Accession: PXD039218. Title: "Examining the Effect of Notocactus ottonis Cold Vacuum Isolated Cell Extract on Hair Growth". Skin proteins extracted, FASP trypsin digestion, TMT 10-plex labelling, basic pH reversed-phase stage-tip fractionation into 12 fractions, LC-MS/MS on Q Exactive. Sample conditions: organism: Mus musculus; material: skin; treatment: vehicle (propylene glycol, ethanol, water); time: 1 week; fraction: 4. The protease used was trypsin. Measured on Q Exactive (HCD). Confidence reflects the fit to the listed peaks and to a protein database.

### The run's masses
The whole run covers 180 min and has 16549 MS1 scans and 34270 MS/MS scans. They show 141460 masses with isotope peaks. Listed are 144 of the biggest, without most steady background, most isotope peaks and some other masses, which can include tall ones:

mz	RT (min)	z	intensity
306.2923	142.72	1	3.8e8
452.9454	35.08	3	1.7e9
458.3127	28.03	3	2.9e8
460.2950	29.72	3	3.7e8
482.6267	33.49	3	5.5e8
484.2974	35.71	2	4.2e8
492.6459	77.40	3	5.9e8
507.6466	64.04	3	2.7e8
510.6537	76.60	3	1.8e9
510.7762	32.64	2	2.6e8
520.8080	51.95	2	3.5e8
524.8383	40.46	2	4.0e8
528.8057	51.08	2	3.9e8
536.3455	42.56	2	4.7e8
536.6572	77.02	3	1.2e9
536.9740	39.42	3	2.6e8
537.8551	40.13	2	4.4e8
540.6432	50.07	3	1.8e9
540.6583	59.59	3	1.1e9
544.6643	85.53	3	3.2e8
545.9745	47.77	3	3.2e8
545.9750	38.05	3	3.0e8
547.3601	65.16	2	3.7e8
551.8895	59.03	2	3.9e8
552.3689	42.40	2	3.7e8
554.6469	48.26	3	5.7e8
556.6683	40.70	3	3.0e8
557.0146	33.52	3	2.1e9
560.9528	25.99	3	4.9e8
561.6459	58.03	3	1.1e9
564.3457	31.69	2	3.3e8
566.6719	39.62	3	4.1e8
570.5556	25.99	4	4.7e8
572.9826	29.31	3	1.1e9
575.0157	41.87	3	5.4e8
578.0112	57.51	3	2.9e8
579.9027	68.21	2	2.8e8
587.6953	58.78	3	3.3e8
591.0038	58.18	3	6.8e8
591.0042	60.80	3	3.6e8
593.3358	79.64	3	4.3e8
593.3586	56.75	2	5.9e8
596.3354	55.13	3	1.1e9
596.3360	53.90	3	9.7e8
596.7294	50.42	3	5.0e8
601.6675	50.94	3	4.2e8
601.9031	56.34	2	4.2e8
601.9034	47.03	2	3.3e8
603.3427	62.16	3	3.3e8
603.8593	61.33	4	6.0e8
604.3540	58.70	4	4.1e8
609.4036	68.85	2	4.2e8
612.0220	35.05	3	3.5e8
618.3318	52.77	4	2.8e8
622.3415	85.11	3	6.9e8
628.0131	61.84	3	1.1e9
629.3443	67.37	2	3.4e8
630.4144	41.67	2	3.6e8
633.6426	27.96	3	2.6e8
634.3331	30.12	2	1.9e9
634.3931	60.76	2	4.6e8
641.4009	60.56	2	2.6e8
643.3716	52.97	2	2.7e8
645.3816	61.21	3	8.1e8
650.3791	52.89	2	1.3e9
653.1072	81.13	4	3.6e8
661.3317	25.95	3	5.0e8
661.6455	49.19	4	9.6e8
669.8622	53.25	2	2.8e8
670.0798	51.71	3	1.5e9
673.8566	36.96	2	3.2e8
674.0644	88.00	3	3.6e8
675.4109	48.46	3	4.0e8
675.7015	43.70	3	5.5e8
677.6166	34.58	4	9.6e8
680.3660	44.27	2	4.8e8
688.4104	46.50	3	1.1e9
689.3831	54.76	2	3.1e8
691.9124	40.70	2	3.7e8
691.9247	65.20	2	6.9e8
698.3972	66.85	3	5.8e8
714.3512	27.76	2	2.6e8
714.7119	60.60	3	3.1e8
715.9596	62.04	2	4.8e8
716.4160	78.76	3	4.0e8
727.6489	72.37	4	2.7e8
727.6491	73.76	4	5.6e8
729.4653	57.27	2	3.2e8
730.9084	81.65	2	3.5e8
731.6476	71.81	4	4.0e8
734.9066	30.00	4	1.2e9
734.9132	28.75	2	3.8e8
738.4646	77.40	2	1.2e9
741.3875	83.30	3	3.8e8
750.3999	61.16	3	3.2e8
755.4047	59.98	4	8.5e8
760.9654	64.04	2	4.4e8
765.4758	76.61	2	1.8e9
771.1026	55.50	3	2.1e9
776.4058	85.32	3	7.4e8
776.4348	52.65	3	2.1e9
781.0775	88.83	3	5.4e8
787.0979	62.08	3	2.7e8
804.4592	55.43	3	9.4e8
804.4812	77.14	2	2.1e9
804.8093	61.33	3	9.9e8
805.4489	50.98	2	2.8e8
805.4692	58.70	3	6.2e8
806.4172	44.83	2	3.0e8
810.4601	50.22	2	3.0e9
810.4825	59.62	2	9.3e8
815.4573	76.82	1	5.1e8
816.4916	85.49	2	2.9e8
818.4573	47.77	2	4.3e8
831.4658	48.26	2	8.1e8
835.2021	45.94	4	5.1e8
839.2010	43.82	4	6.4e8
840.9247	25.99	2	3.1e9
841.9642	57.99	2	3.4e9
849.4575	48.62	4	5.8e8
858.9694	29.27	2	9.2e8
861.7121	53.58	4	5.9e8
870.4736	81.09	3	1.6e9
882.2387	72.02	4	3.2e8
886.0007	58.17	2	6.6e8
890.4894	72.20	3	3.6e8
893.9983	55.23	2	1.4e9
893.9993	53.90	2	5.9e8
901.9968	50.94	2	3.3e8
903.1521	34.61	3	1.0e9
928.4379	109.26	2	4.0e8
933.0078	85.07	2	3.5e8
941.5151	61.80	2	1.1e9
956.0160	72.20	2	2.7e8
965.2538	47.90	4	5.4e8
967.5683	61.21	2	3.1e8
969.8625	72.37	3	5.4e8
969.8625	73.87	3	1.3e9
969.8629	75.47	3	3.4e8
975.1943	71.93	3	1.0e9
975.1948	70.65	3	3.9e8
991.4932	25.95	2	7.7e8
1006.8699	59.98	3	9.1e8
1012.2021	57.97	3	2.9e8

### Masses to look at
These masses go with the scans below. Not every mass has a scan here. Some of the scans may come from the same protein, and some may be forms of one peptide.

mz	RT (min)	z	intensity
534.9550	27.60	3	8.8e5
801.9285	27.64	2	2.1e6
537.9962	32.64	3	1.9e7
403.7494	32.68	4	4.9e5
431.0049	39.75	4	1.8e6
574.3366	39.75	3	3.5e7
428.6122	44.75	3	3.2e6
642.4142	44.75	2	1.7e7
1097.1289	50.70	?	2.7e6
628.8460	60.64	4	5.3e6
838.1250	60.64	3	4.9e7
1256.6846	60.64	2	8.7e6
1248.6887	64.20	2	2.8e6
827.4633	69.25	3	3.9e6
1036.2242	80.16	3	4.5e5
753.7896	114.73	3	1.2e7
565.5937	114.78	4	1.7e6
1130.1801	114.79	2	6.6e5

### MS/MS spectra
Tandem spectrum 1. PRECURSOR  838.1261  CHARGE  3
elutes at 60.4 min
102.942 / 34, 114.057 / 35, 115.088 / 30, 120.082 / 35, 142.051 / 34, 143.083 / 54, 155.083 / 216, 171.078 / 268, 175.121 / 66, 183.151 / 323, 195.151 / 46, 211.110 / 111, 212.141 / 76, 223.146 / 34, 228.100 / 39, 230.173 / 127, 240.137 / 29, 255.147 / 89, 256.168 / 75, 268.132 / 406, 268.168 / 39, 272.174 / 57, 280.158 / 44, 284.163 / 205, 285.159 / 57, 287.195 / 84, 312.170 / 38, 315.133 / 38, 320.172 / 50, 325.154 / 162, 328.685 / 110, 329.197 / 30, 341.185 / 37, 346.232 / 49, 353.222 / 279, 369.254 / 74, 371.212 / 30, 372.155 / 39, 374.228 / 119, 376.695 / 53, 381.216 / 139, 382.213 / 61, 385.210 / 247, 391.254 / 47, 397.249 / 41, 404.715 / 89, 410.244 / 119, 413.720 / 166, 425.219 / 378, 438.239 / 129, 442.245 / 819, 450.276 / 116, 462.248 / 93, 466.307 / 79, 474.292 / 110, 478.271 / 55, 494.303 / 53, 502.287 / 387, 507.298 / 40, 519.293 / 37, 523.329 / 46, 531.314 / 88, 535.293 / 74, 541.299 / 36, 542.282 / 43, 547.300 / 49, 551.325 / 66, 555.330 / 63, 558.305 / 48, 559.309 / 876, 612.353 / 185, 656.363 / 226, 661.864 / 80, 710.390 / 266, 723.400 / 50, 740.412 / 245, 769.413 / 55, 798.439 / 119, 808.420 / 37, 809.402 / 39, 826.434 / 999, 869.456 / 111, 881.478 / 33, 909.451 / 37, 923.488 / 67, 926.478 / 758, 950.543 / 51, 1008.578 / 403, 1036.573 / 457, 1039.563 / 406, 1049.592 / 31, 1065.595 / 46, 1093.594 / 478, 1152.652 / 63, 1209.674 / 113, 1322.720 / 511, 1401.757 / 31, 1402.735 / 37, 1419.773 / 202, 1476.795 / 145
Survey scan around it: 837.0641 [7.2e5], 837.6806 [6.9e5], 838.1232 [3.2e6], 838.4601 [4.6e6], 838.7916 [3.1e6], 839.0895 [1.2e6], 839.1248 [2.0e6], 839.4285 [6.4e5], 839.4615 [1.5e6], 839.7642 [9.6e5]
Assignment: (tmt)-GSQGPP(ox)GPIGPP(ox)GLIGEQGIP(ox)GPR (very likely)
Source protein: Collagen alpha-3(VI) chain (Col6a3, E9PWQ3, Mus musculus)
Fragment assignments:
- P(ox)G-CO internal, 143.083
- GP internal, 155.083
- P(ox)G internal, 171.078
- y1, 175.121
- PP(ox) internal, 211.110
- intact tag, 230.173
- y2-NH3, 255.147
- GPP(ox) internal, 268.132
- GPI internal, 268.168
- y2, 272.174
- P(ox)GL internal, 284.163
- b1, 287.195
- y3-NH3, 312.170
- GEQ internal, 315.133
- GPP(ox)G internal, 325.154
- y3, 329.197
- GIP(ox)G internal, 341.185
- a2, 346.232
- GEQG internal, 372.155
- b2, 374.228
- P(ox)GPI internal, 381.216
- P(ox)GLI internal, 397.249
- y4-NH3, 425.219
- P(ox)GPIG internal, 438.239
- y4, 442.245
- a3, 474.292
- PP(ox)GPI internal, 478.271
- PP(ox)GLI internal, 494.303
- b3, 502.287
- a4, 531.314
- PP(ox)GPIG internal, 535.293
- b4-H2O, 541.299
- b4-NH3, 542.282
- PP(ox)GLIG internal, 551.325
- y5, 555.330
- b4, 559.309
- y6, 612.353
- b5, 656.363
- y13²⁺, 661.864
- y14²⁺, 710.390
- y7, 740.412
- b6, 769.413
- a7, 798.439
- b7-H2O, 808.420
- b7-NH3, 809.402
- b7, 826.434
- y8, 869.456
- y9-NH3, 909.451
- b8, 923.488
- y9, 926.478
- a9, 1008.578
- b9, 1036.573
- y10, 1039.563
- a10, 1065.595
- b10, 1093.594
- y11, 1152.652
- y12, 1209.674
- y13, 1322.720
- y14-H2O, 1401.757
- y14-NH3, 1402.735
- y14, 1419.773
- y15, 1476.795

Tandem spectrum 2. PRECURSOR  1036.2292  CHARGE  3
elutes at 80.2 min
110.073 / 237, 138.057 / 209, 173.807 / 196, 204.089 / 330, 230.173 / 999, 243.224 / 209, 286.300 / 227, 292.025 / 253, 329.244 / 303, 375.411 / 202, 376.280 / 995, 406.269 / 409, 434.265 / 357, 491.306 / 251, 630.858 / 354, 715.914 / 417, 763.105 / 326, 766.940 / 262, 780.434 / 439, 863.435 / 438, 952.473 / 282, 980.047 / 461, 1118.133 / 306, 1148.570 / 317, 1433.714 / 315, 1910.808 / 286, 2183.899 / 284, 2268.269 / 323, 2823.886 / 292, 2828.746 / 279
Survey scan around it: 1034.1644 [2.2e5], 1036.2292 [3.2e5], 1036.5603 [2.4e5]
Assignment: (tmt)-GFPGEK(tmt)GELGEIGLDGLDGEEGDK(tmt) isolated at M+1 (very likely)
Source protein: Collagen alpha-3(VI) chain (Col6a3, E9PWQ3, Mus musculus)
Fragment assignments:
- intact tag, 230.173
- y1, 376.280
- a2, 406.269
- b2, 434.265
- y2, 491.306
- b8²⁺, 630.858
- b10²⁺, 715.914
- b11²⁺, 780.434
- y6, 863.435
- y9, 1148.570
- y12, 1433.714

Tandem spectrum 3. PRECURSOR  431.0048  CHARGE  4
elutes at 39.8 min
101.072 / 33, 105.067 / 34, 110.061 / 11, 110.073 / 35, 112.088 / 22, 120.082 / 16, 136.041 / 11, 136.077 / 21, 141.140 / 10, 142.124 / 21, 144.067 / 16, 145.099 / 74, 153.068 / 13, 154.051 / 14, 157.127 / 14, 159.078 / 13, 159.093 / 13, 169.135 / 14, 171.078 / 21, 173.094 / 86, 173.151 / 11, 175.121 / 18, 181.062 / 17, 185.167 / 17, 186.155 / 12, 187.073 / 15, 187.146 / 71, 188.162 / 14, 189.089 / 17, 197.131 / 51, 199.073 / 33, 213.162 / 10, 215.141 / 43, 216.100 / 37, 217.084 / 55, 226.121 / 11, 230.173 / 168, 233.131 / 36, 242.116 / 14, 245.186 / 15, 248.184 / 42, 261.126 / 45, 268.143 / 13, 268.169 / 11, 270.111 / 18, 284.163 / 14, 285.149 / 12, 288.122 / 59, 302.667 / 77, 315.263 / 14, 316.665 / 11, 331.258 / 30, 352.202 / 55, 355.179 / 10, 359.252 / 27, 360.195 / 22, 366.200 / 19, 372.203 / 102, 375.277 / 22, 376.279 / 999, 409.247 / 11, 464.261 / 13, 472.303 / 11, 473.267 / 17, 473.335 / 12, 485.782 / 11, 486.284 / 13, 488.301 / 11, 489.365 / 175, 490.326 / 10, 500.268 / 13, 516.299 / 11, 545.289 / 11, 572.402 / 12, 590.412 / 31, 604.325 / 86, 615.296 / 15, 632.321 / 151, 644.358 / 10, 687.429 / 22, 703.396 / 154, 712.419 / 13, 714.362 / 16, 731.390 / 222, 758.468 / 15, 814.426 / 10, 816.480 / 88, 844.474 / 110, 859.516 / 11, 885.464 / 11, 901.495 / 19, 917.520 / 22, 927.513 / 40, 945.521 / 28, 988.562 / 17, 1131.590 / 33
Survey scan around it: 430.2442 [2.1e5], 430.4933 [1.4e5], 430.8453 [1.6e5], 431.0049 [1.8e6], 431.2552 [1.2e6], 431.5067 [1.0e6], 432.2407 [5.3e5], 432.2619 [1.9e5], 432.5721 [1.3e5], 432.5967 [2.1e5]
Assignment: SQRPYVLTADTLK(tmt) (near certain)
Source protein: Collagen alpha-3(VI) chain (Col6a3, E9PWQ3, Mus musculus)
Fragment assignments:
- immonium Q, 101.072
- immonium R-NH3, 112.088
- immonium Y, 136.077
- TA-CO internal, 145.099
- AD-CO internal, 159.078
- TA internal, 173.094
- VL-CO internal, 185.167
- AD internal, 187.073
- LT-CO internal, 187.146
- DT-CO internal, 189.089
- LT-H2O internal, 197.131
- b2-NH3, 199.073
- VL internal, 213.162
- LT internal, 215.141
- b2, 216.100
- DT internal, 217.084
- intact tag, 230.173
- PY-CO internal, 233.131
- y2²⁺, 245.186
- PY internal, 261.126
- TAD-H2O internal, 270.111
- TAD internal, 288.122
- b5²⁺, 316.665
- b3-NH3, 355.179
- y1-NH3, 359.252
- PYV internal, 360.195
- b6²⁺, 366.200
- b3, 372.203
- y1, 376.279
- y12⁴⁺, 409.247
- b8-H2O²⁺, 464.261
- b8²⁺, 473.267
- y2, 489.365
- b9-NH3²⁺, 500.268
- RPYV internal, 516.299
- QRPY internal, 545.289
- y3-H2O, 572.402
- y3, 590.412
- a5, 604.325
- b5-NH3, 615.296
- b5, 632.321
- y4-H2O, 687.429
- a6, 703.396
- b6-NH3, 714.362
- b6, 731.390
- y5-H2O, 758.468
- a7, 816.480
- b7, 844.474
- y6-H2O, 859.516
- b8-H2O, 927.513
- b8, 945.521
- b10, 1131.590

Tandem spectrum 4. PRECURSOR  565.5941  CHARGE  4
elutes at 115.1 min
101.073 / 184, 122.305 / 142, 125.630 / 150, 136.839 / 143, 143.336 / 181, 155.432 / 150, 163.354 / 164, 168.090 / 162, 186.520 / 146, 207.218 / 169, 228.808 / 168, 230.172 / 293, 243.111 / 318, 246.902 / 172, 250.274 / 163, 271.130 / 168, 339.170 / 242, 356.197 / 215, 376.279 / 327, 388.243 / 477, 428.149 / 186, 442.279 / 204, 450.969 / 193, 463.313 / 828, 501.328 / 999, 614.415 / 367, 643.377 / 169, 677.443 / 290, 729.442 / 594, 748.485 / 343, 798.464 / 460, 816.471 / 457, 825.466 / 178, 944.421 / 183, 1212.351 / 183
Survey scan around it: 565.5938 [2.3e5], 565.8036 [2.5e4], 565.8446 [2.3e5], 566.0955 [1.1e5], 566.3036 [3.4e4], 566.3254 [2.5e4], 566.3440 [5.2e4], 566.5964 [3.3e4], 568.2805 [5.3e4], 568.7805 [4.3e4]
Assignment: (tmt)-SALLDSIQNLQVALTSK(tmt) (near certain)
Source protein: Collagen alpha-3(VI) chain (Col6a3, E9PWQ3, Mus musculus)
Fragment assignments:
- immonium Q, 101.073
- intact tag, 230.172
- QN internal, 243.111
- IQN internal, 356.197
- y1, 376.279
- b2, 388.243
- y2, 463.313
- b3, 501.328
- b4, 614.415
- y4, 677.443
- b5, 729.442
- y5, 748.485
- b6-H2O, 798.464
- b6, 816.471

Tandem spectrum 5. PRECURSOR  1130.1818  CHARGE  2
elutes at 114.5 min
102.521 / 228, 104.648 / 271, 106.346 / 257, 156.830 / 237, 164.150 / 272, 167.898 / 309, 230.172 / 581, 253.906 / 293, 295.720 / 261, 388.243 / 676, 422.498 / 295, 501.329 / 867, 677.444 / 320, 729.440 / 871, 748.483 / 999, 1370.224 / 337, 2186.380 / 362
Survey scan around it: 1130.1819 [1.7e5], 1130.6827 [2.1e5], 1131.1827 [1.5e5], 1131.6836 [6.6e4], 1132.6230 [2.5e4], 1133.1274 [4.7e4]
The same neutral mass as scan 4, in a different charge state. The peaks in common include scan 4's b2, b3, b5, y4 and y5.
Assignment: (tmt)-SALLDSIQNLQVALTSK(tmt) (very likely)
Source protein: Collagen alpha-3(VI) chain (Col6a3, E9PWQ3, Mus musculus)
Fragment assignments:
- intact tag, 230.172
- b2, 388.243
- b3, 501.329
- y4, 677.444
- b5, 729.440
- y5, 748.483

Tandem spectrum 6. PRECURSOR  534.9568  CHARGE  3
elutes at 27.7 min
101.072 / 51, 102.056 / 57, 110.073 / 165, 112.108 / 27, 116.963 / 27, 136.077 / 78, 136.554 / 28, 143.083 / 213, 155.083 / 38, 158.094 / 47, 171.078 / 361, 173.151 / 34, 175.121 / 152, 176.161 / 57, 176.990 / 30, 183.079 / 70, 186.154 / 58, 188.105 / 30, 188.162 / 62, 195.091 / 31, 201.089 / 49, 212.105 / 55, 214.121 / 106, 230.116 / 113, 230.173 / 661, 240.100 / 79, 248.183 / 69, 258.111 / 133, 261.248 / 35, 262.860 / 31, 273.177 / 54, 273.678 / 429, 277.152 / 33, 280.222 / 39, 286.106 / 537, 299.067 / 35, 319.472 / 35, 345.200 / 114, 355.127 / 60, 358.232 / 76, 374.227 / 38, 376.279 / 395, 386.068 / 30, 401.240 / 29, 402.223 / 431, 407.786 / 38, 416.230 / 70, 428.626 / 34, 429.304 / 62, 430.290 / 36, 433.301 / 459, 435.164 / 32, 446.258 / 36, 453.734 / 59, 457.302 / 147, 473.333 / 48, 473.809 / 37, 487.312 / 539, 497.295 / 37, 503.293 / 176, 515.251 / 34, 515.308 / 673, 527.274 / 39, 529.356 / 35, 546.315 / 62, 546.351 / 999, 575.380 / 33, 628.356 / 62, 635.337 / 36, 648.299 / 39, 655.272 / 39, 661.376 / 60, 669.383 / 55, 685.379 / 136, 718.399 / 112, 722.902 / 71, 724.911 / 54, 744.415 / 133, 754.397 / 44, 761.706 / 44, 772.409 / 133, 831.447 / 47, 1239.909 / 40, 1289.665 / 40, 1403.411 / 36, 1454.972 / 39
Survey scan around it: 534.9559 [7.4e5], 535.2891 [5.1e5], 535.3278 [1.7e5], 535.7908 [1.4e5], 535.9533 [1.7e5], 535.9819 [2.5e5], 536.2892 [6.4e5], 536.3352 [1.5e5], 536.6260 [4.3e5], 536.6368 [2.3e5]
Assignment: (tmt)-DGIP(ox)GSP(ox)GDP(ox)GK(tmt) (very likely)
Source protein: Collagen alpha-3(VI) chain (Col6a3, E9PWQ3, Mus musculus)
Fragment assignments:
- P(ox)G-CO internal, 143.083
- P(ox)G internal, 171.078
- SP(ox)-H2O internal, 183.079
- SP(ox) internal, 201.089
- intact tag, 230.173
- P(ox)GS-H2O internal, 240.100
- P(ox)GS internal, 258.111
- y3²⁺, 273.678
- P(ox)GD internal, 286.106
- b1, 345.200
- a2, 374.227
- y1, 376.279
- b2, 402.223
- y6²⁺, 416.230
- y2, 433.301
- a3, 487.312
- b3-H2O, 497.295
- b3, 515.308
- y3, 546.351
- b4, 628.356
- y4, 661.376
- b5, 685.379
- y5, 718.399
- a6, 744.415
- b6-H2O, 754.397
- b6, 772.409
- y6, 831.447

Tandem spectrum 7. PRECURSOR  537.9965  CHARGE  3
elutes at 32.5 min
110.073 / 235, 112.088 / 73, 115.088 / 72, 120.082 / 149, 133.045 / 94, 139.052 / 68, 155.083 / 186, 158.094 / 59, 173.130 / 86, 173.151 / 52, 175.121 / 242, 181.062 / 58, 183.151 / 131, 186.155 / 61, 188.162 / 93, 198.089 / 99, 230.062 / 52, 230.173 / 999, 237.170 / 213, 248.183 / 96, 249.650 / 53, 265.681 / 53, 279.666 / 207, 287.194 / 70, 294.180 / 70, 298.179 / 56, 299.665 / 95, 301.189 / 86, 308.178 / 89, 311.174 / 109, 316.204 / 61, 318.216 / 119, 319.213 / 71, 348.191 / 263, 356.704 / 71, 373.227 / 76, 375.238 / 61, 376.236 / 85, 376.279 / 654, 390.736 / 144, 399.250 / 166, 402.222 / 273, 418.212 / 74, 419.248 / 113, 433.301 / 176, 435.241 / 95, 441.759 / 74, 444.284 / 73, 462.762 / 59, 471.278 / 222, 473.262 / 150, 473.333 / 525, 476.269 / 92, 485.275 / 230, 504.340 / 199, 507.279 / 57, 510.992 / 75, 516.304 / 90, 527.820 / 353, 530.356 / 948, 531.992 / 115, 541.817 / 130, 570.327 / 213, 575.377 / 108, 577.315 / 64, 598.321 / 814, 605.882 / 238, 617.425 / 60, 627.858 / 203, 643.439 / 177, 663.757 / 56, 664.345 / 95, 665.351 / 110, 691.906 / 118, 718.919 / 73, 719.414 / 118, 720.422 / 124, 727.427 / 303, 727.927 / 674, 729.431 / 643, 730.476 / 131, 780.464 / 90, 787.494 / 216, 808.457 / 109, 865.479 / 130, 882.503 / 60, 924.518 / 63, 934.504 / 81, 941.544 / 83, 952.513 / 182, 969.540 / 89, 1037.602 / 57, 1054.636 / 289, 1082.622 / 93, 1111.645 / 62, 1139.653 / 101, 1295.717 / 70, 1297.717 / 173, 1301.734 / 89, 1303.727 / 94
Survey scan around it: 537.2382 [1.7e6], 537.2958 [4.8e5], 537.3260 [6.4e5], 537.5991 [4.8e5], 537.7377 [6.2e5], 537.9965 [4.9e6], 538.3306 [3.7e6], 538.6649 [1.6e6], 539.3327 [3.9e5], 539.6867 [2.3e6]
Assignment: (tmt)-GDRGPIGSIGPK(tmt) (near certain)
Source protein: Collagen alpha-3(VI) chain (Col6a3, E9PWQ3, Mus musculus)
Fragment assignments:
- immonium R-NH3, 112.088
- GP internal, 155.083
- intact tag, 230.173
- y2²⁺, 237.170
- y3²⁺, 265.681
- b3²⁺, 279.666
- b1, 287.194
- b4-NH3²⁺, 299.665
- b4²⁺, 308.178
- b5-NH3²⁺, 348.191
- b5²⁺, 356.704
- y1, 376.279
- b2, 402.222
- b7²⁺, 441.759
- y2, 473.333
- b8-H2O²⁺, 476.269
- b8²⁺, 485.275
- y3, 530.356
- precursor-H2O³⁺, 531.992
- b9²⁺, 541.817
- b10²⁺, 570.327
- b4-NH3, 598.321
- y10²⁺, 605.882
- y4, 643.439
- y5, 730.476
- y6, 787.494
- b6-NH3, 808.457
- b7-NH3, 865.479
- b7, 882.503
- a8, 941.544
- b8-NH3, 952.513
- b8, 969.540
- a9, 1054.636
- b9, 1082.622
- a10, 1111.645
- b10, 1139.653

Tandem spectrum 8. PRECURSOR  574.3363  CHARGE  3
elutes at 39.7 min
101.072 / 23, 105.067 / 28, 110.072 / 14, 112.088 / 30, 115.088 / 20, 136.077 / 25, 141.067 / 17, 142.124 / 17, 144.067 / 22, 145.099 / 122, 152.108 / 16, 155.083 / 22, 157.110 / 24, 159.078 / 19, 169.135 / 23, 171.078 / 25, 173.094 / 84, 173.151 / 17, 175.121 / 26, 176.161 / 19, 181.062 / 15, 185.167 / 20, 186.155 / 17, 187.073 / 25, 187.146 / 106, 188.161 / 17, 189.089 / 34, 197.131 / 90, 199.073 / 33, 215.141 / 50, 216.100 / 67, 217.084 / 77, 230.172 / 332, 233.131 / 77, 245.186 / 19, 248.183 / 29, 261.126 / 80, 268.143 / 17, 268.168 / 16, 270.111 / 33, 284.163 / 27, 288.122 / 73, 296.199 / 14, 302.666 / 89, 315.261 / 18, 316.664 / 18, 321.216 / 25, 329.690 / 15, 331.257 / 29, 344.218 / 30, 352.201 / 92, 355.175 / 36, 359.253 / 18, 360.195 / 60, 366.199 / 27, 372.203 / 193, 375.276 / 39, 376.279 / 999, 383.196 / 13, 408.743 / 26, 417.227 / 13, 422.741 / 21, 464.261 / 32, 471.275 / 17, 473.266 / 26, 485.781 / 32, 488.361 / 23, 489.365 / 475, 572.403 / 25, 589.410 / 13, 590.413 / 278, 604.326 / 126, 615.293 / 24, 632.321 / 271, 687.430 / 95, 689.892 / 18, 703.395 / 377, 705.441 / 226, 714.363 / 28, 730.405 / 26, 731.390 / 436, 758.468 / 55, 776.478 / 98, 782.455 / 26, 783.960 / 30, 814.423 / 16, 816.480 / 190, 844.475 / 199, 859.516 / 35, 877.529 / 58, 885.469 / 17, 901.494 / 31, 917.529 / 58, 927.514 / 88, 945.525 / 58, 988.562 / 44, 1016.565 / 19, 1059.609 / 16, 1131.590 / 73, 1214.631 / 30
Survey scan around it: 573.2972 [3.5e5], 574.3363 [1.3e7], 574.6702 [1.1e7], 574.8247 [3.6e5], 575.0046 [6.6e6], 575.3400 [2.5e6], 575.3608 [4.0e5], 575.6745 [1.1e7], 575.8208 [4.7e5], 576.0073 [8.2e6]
Same neutral mass as scan 3, in a different charge state and at about the same time. Recurring here: that scan's b7, b8, b8²⁺, b10, y1, y2, y2²⁺ and y3.
Assignment: SQRPYVLTADTLK(tmt) (near certain)
Source protein: Collagen alpha-3(VI) chain (Col6a3, E9PWQ3, Mus musculus)
Fragment assignments:
- immonium Q, 101.072
- immonium R-NH3, 112.088
- immonium Y, 136.077
- TA-CO internal, 145.099
- TA-H2O internal, 155.083
- AD-CO internal, 159.078
- TA internal, 173.094
- AD internal, 187.073
- LT-CO internal, 187.146
- DT-CO internal, 189.089
- LT-H2O internal, 197.131
- b2-NH3, 199.073
- LT internal, 215.141
- b2, 216.100
- DT internal, 217.084
- intact tag, 230.172
- PY-CO internal, 233.131
- y2²⁺, 245.186
- PY internal, 261.126
- TAD-H2O internal, 270.111
- TAD internal, 288.122
- b5²⁺, 316.664
- y4-H2O²⁺, 344.218
- b3-NH3, 355.175
- y1-NH3, 359.253
- PYV internal, 360.195
- b6²⁺, 366.199
- b3, 372.203
- y1, 376.279
- RPY internal, 417.227
- b7²⁺, 422.741
- b8-H2O²⁺, 464.261
- b8²⁺, 473.266
- y2, 489.365
- y3-H2O, 572.403
- y3, 590.413
- a5, 604.326
- b5-NH3, 615.293
- b5, 632.321
- y4-H2O, 687.430
- a6, 703.395
- y4, 705.441
- b6-NH3, 714.363
- b6, 731.390
- y5-H2O, 758.468
- y5, 776.478
- a7, 816.480
- b7, 844.475
- y6-H2O, 859.516
- y6, 877.529
- a8, 917.529
- b8-H2O, 927.514
- b8, 945.525
- a9, 988.562
- b9, 1016.565
- b10, 1131.590
- b11-H2O, 1214.631

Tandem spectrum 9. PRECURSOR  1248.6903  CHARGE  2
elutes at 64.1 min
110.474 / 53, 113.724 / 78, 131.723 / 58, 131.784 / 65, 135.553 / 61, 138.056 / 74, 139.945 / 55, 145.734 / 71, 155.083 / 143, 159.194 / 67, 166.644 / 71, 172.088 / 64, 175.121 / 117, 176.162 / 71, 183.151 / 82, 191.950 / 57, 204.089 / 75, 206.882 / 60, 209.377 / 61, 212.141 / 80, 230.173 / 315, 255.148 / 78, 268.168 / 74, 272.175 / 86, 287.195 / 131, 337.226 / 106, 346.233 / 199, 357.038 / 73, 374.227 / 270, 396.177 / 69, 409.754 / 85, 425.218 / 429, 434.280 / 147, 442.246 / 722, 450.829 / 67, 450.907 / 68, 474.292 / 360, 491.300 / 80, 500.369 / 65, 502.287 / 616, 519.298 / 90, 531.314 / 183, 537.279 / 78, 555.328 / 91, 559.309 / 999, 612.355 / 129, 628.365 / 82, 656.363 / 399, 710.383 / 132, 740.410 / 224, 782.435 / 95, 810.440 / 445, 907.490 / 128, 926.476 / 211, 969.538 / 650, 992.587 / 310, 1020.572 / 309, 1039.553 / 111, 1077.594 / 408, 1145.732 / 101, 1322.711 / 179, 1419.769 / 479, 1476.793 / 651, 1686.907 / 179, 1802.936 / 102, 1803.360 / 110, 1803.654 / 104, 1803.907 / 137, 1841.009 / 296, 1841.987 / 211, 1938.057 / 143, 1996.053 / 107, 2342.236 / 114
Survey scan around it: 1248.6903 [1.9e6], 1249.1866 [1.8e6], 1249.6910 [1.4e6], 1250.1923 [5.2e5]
Relative to scan 1, this peptide measures about 15.99 Da lighter. Shared peaks include that scan's y6, y7, y9, y10, y13, y14, y14²⁺ and y15. Moved by the same mass: that scan's b7 to 810.440, b8 to 907.490, b9 to 1020.572, b10 to 1077.594.
Assignment: (tmt)-GSQGPPGPIGPP(ox)GLIGEQGIP(ox)GPR (likely)
Source protein: Collagen alpha-3(VI) chain (Col6a3, E9PWQ3, Mus musculus), if the peptide is right
Fragment assignments:
- GP internal, 155.083
- y1, 175.121
- intact tag, 230.173
- y2-NH3, 255.148
- GPI internal, 268.168
- y2, 272.175
- b1, 287.195
- a2, 346.233
- b2, 374.227
- y4-NH3, 425.218
- y4, 442.246
- a3, 474.292
- b3, 502.287
- PPGPIG internal, 519.298
- a4, 531.314
- y5, 555.328
- b4, 559.309
- y6, 612.355
- a5, 628.365
- b5, 656.363
- y14²⁺, 710.383
- y7, 740.410
- b7, 810.440
- b8, 907.490
- y9, 926.476
- y20²⁺, 969.538
- a9, 992.587
- b9, 1020.572
- y10, 1039.553
- b10, 1077.594
- y13, 1322.711
- y14, 1419.769
- y15, 1476.793
- y17, 1686.907
- y19, 1841.009
- y20, 1938.057

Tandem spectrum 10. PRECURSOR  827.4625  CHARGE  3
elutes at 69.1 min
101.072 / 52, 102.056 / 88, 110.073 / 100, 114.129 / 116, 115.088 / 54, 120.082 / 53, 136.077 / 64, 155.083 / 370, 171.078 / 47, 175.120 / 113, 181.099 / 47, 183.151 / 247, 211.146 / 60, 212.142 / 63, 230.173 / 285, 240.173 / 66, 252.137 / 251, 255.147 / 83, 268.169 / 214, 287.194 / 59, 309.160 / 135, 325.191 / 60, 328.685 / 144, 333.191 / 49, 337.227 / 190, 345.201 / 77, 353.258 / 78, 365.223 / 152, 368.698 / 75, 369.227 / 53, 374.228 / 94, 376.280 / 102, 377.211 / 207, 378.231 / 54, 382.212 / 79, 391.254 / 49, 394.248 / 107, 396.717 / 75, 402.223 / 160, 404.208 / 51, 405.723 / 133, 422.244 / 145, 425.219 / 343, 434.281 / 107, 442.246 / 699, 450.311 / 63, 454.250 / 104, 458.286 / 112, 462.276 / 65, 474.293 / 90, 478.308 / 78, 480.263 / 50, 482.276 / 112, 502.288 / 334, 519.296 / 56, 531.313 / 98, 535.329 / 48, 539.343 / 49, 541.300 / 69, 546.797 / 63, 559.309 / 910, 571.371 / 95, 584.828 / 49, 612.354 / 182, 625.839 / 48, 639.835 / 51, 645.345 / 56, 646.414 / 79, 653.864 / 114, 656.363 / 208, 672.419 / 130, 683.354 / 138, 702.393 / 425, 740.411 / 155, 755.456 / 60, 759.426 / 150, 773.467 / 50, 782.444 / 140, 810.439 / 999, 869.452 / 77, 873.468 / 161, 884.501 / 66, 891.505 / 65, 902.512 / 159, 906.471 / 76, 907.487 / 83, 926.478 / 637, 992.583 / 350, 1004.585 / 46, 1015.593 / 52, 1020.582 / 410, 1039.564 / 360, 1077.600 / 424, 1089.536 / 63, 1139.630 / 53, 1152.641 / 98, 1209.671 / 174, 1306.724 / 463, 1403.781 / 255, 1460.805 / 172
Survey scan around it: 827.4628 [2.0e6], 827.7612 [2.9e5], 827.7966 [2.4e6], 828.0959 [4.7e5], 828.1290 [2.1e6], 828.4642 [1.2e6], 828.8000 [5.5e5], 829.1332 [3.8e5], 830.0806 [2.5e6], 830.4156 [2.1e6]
Compared with scan 1, this peptide measures about 31.99 Da lighter. Shared peaks include scan 1's y4, y6, y7, y8, y9, y10, y11 and y12.
Assignment: (tmt)-GSQGPPGPIGPPGLIGEQGIP(ox)GPR (likely)
Source protein: Collagen alpha-3(VI) chain (Col6a3, E9PWQ3, Mus musculus), if the peptide is right
Fragment assignments:
- immonium Q, 101.072
- immonium E, 102.056
- GP internal, 155.083
- P(ox)G internal, 171.078
- y1, 175.120
- PI-CO internal, 183.151
- PI internal, 211.146
- intact tag, 230.173
- GPP internal, 252.137
- y2-NH3, 255.147
- GPI internal, 268.169
- b1, 287.194
- GPPG internal, 309.160
- GPIG internal, 325.191
- PGPI internal, 365.223
- b2, 374.228
- PGPIG internal, 422.244
- y4-NH3, 425.219
- y4, 442.246
- PPGPI internal, 462.276
- a3, 474.293
- PPGLI internal, 478.308
- b3, 502.288
- PPGPIG internal, 519.296
- a4, 531.313
- PPGLIG internal, 535.329
- b4-H2O, 541.300
- b4, 559.309
- y6, 612.354
- y13²⁺, 653.864
- b5, 656.363
- y14²⁺, 702.393
- y7, 740.411
- a7, 782.444
- b7, 810.439
- y8, 869.452
- b8, 907.487
- y9, 926.478
- a9, 992.583
- b9, 1020.582
- y10, 1039.564
- b10, 1077.600
- y11, 1152.641
- y12, 1209.671
- y13, 1306.724
- y14, 1403.781
- y15, 1460.805

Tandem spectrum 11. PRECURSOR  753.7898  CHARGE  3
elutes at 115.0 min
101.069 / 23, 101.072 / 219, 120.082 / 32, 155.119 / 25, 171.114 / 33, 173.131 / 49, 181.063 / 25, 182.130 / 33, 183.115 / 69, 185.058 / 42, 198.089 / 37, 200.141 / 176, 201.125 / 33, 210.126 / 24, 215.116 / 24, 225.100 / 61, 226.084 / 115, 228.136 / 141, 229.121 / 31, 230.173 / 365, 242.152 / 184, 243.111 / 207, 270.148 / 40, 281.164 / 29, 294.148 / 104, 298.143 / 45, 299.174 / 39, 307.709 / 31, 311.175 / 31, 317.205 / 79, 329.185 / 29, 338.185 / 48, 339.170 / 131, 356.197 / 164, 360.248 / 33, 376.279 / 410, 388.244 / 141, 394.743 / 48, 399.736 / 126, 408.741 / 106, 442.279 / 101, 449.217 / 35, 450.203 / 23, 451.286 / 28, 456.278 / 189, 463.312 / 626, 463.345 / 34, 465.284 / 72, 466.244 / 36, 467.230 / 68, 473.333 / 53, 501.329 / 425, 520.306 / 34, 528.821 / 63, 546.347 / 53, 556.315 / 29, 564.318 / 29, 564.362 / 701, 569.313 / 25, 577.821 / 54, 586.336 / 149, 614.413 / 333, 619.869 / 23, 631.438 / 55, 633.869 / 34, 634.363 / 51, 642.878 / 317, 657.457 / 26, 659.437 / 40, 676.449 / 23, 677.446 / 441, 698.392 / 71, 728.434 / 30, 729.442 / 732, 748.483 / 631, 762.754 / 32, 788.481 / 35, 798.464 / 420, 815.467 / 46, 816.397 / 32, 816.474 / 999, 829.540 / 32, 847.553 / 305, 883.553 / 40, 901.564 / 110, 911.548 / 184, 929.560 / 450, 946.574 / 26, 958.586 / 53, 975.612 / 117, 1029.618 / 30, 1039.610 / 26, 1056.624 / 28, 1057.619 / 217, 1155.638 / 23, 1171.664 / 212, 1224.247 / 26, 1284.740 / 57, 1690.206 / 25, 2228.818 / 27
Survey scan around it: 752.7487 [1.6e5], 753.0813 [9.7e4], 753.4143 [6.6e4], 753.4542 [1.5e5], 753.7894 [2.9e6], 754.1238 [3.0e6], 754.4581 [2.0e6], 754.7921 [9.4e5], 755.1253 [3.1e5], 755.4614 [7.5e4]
Same neutral mass as scan 4, at another charge and at about the same time. Recurring here: that scan's b3, b4, b5, b6, y1, y2, y4 and y5.
Assignment: (tmt)-SALLDSIQNLQVALTSK(tmt) (near certain)
Source protein: Collagen alpha-3(VI) chain (Col6a3, E9PWQ3, Mus musculus)
Fragment assignments:
- immonium Q, 101.072
- VA internal, 171.114
- SI-CO internal, 173.131
- SI-H2O internal, 183.115
- NL-CO internal, 200.141
- SI internal, 201.125
- QN-CO internal, 215.116
- NL internal, 228.136
- LD internal, 229.121
- intact tag, 230.173
- IQ internal, 242.152
- QN internal, 243.111
- QVA internal, 299.174
- SIQ-H2O internal, 311.175
- b1, 317.205
- SIQ internal, 329.185
- IQN internal, 356.197
- a2, 360.248
- y1, 376.279
- b2, 388.244
- y2, 463.312
- a3, 473.333
- b3, 501.329
- y3-H2O, 546.347
- y3, 564.362
- b4, 614.413
- y4-H2O, 659.437
- y4, 677.446
- b5, 729.442
- y5, 748.483
- a6, 788.481
- b6-H2O, 798.464
- b6, 816.474
- y6-H2O, 829.540
- y6, 847.553
- a7, 901.564
- b7-H2O, 911.548
- b7, 929.560
- y7-NH3, 958.586
- y7, 975.612
- a8, 1029.618
- b8-H2O, 1039.610
- b8, 1057.619
- b9, 1171.664
- b10, 1284.740

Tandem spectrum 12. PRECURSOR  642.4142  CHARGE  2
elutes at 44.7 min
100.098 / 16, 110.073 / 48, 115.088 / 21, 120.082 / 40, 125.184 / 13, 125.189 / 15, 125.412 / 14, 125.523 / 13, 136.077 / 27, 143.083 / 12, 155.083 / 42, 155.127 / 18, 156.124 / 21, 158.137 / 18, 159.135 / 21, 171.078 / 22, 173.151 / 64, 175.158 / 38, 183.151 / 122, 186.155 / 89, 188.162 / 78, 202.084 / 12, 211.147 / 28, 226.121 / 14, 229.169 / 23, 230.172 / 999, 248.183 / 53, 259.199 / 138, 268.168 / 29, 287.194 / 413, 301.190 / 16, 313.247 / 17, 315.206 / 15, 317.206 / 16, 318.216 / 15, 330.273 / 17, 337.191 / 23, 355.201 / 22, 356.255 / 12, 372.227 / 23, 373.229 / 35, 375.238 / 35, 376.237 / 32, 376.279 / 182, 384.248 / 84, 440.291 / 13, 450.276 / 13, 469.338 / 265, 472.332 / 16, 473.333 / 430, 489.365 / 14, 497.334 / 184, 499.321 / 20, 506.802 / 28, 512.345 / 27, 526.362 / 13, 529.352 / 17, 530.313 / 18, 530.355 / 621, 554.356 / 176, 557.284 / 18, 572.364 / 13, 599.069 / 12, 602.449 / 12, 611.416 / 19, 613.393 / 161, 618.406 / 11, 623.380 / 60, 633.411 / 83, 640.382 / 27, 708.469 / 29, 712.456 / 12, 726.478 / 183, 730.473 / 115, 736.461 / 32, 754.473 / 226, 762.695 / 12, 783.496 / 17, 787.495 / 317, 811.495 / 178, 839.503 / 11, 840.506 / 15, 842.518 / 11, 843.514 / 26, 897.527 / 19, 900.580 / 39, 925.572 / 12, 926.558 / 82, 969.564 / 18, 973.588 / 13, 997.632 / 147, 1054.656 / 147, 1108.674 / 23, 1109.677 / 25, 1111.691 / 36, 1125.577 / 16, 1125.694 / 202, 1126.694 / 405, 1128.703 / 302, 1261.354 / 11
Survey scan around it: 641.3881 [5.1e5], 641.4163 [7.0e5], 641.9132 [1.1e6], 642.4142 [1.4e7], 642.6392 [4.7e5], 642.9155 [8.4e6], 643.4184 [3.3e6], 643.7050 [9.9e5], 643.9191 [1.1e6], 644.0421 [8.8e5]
Compared with scan 7, the neutral mass is about 328.15 Da lighter. Recurring here: that scan's b1, y1, y2, y3, y5 and y6. Moved by the same mass: that scan's b7 to 554.356 (b4 here), b9 to 754.473 (b6 here), b10 to 811.495 (b7 here).
Assignment: (tmt)-GPIGSIGPK(tmt) (near certain)
Source protein: Collagen alpha-3(VI) chain (Col6a3, E9PWQ3, Mus musculus)
Fragment assignments:
- GP internal, 155.083
- PI-CO internal, 183.151
- PI internal, 211.147
- intact tag, 230.172
- a1, 259.199
- PIG internal, 268.168
- b1, 287.194
- PIGS internal, 355.201
- a2, 356.255
- y1, 376.279
- b2, 384.248
- a3, 469.338
- y2, 473.333
- b3, 497.334
- y8²⁺, 499.321
- y3-H2O, 512.345
- a4, 526.362
- y3, 530.355
- b4, 554.356
- b5-H2O, 623.380
- precursor-H2O²⁺, 633.411
- y5-H2O, 712.456
- a6, 726.478
- y5, 730.473
- b6-H2O, 736.461
- b6, 754.473
- a7, 783.496
- y6, 787.495
- b7, 811.495
- y7, 900.580
- y8, 997.632

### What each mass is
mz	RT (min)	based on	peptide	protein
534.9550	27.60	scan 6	(tmt)-DGIP(ox)GSP(ox)GDP(ox)GK(tmt)	Col6a3
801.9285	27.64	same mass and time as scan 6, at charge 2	(tmt)-DGIP(ox)GSP(ox)GDP(ox)GK(tmt)	Col6a3
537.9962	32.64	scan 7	(tmt)-GDRGPIGSIGPK(tmt)	Col6a3
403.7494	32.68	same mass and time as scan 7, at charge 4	(tmt)-GDRGPIGSIGPK(tmt)	Col6a3
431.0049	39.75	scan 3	SQRPYVLTADTLK(tmt)	Col6a3
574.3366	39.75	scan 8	SQRPYVLTADTLK(tmt)	Col6a3
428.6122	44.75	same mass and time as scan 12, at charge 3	(tmt)-GPIGSIGPK(tmt)	Col6a3
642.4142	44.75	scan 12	(tmt)-GPIGSIGPK(tmt)	Col6a3
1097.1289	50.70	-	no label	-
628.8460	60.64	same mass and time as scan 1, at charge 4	(tmt)-GSQGPP(ox)GPIGPP(ox)GLIGEQGIP(ox)GPR	Col6a3
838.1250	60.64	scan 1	(tmt)-GSQGPP(ox)GPIGPP(ox)GLIGEQGIP(ox)GPR	Col6a3
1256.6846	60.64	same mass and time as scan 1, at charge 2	(tmt)-GSQGPP(ox)GPIGPP(ox)GLIGEQGIP(ox)GPR	Col6a3
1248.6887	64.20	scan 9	(tmt)-GSQGPPGPIGPP(ox)GLIGEQGIP(ox)GPR (uncertain)	Col6a3, if the peptide is right
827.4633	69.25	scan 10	(tmt)-GSQGPPGPIGPPGLIGEQGIP(ox)GPR (uncertain)	Col6a3, if the peptide is right
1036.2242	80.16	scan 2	(tmt)-GFPGEK(tmt)GELGEIGLDGLDGEEGDK(tmt) isolated at M+1	Col6a3
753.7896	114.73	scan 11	(tmt)-SALLDSIQNLQVALTSK(tmt)	Col6a3
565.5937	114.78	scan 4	(tmt)-SALLDSIQNLQVALTSK(tmt)	Col6a3
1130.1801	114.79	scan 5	(tmt)-SALLDSIQNLQVALTSK(tmt)	Col6a3

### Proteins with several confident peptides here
- Scans 1, 2, 3, 4, 5, 6, 7, 8, 11 and 12: 7 peptides of Collagen alpha-3(VI) chain (Col6a3, E9PWQ3, Mus musculus). These scans cover residues 1916-1928, 2038-2049, 2095-2118, 2182-2193, 2225-2248 and 2464-2480 of its 3284 residues. Scans 9 and 10 may belong here too.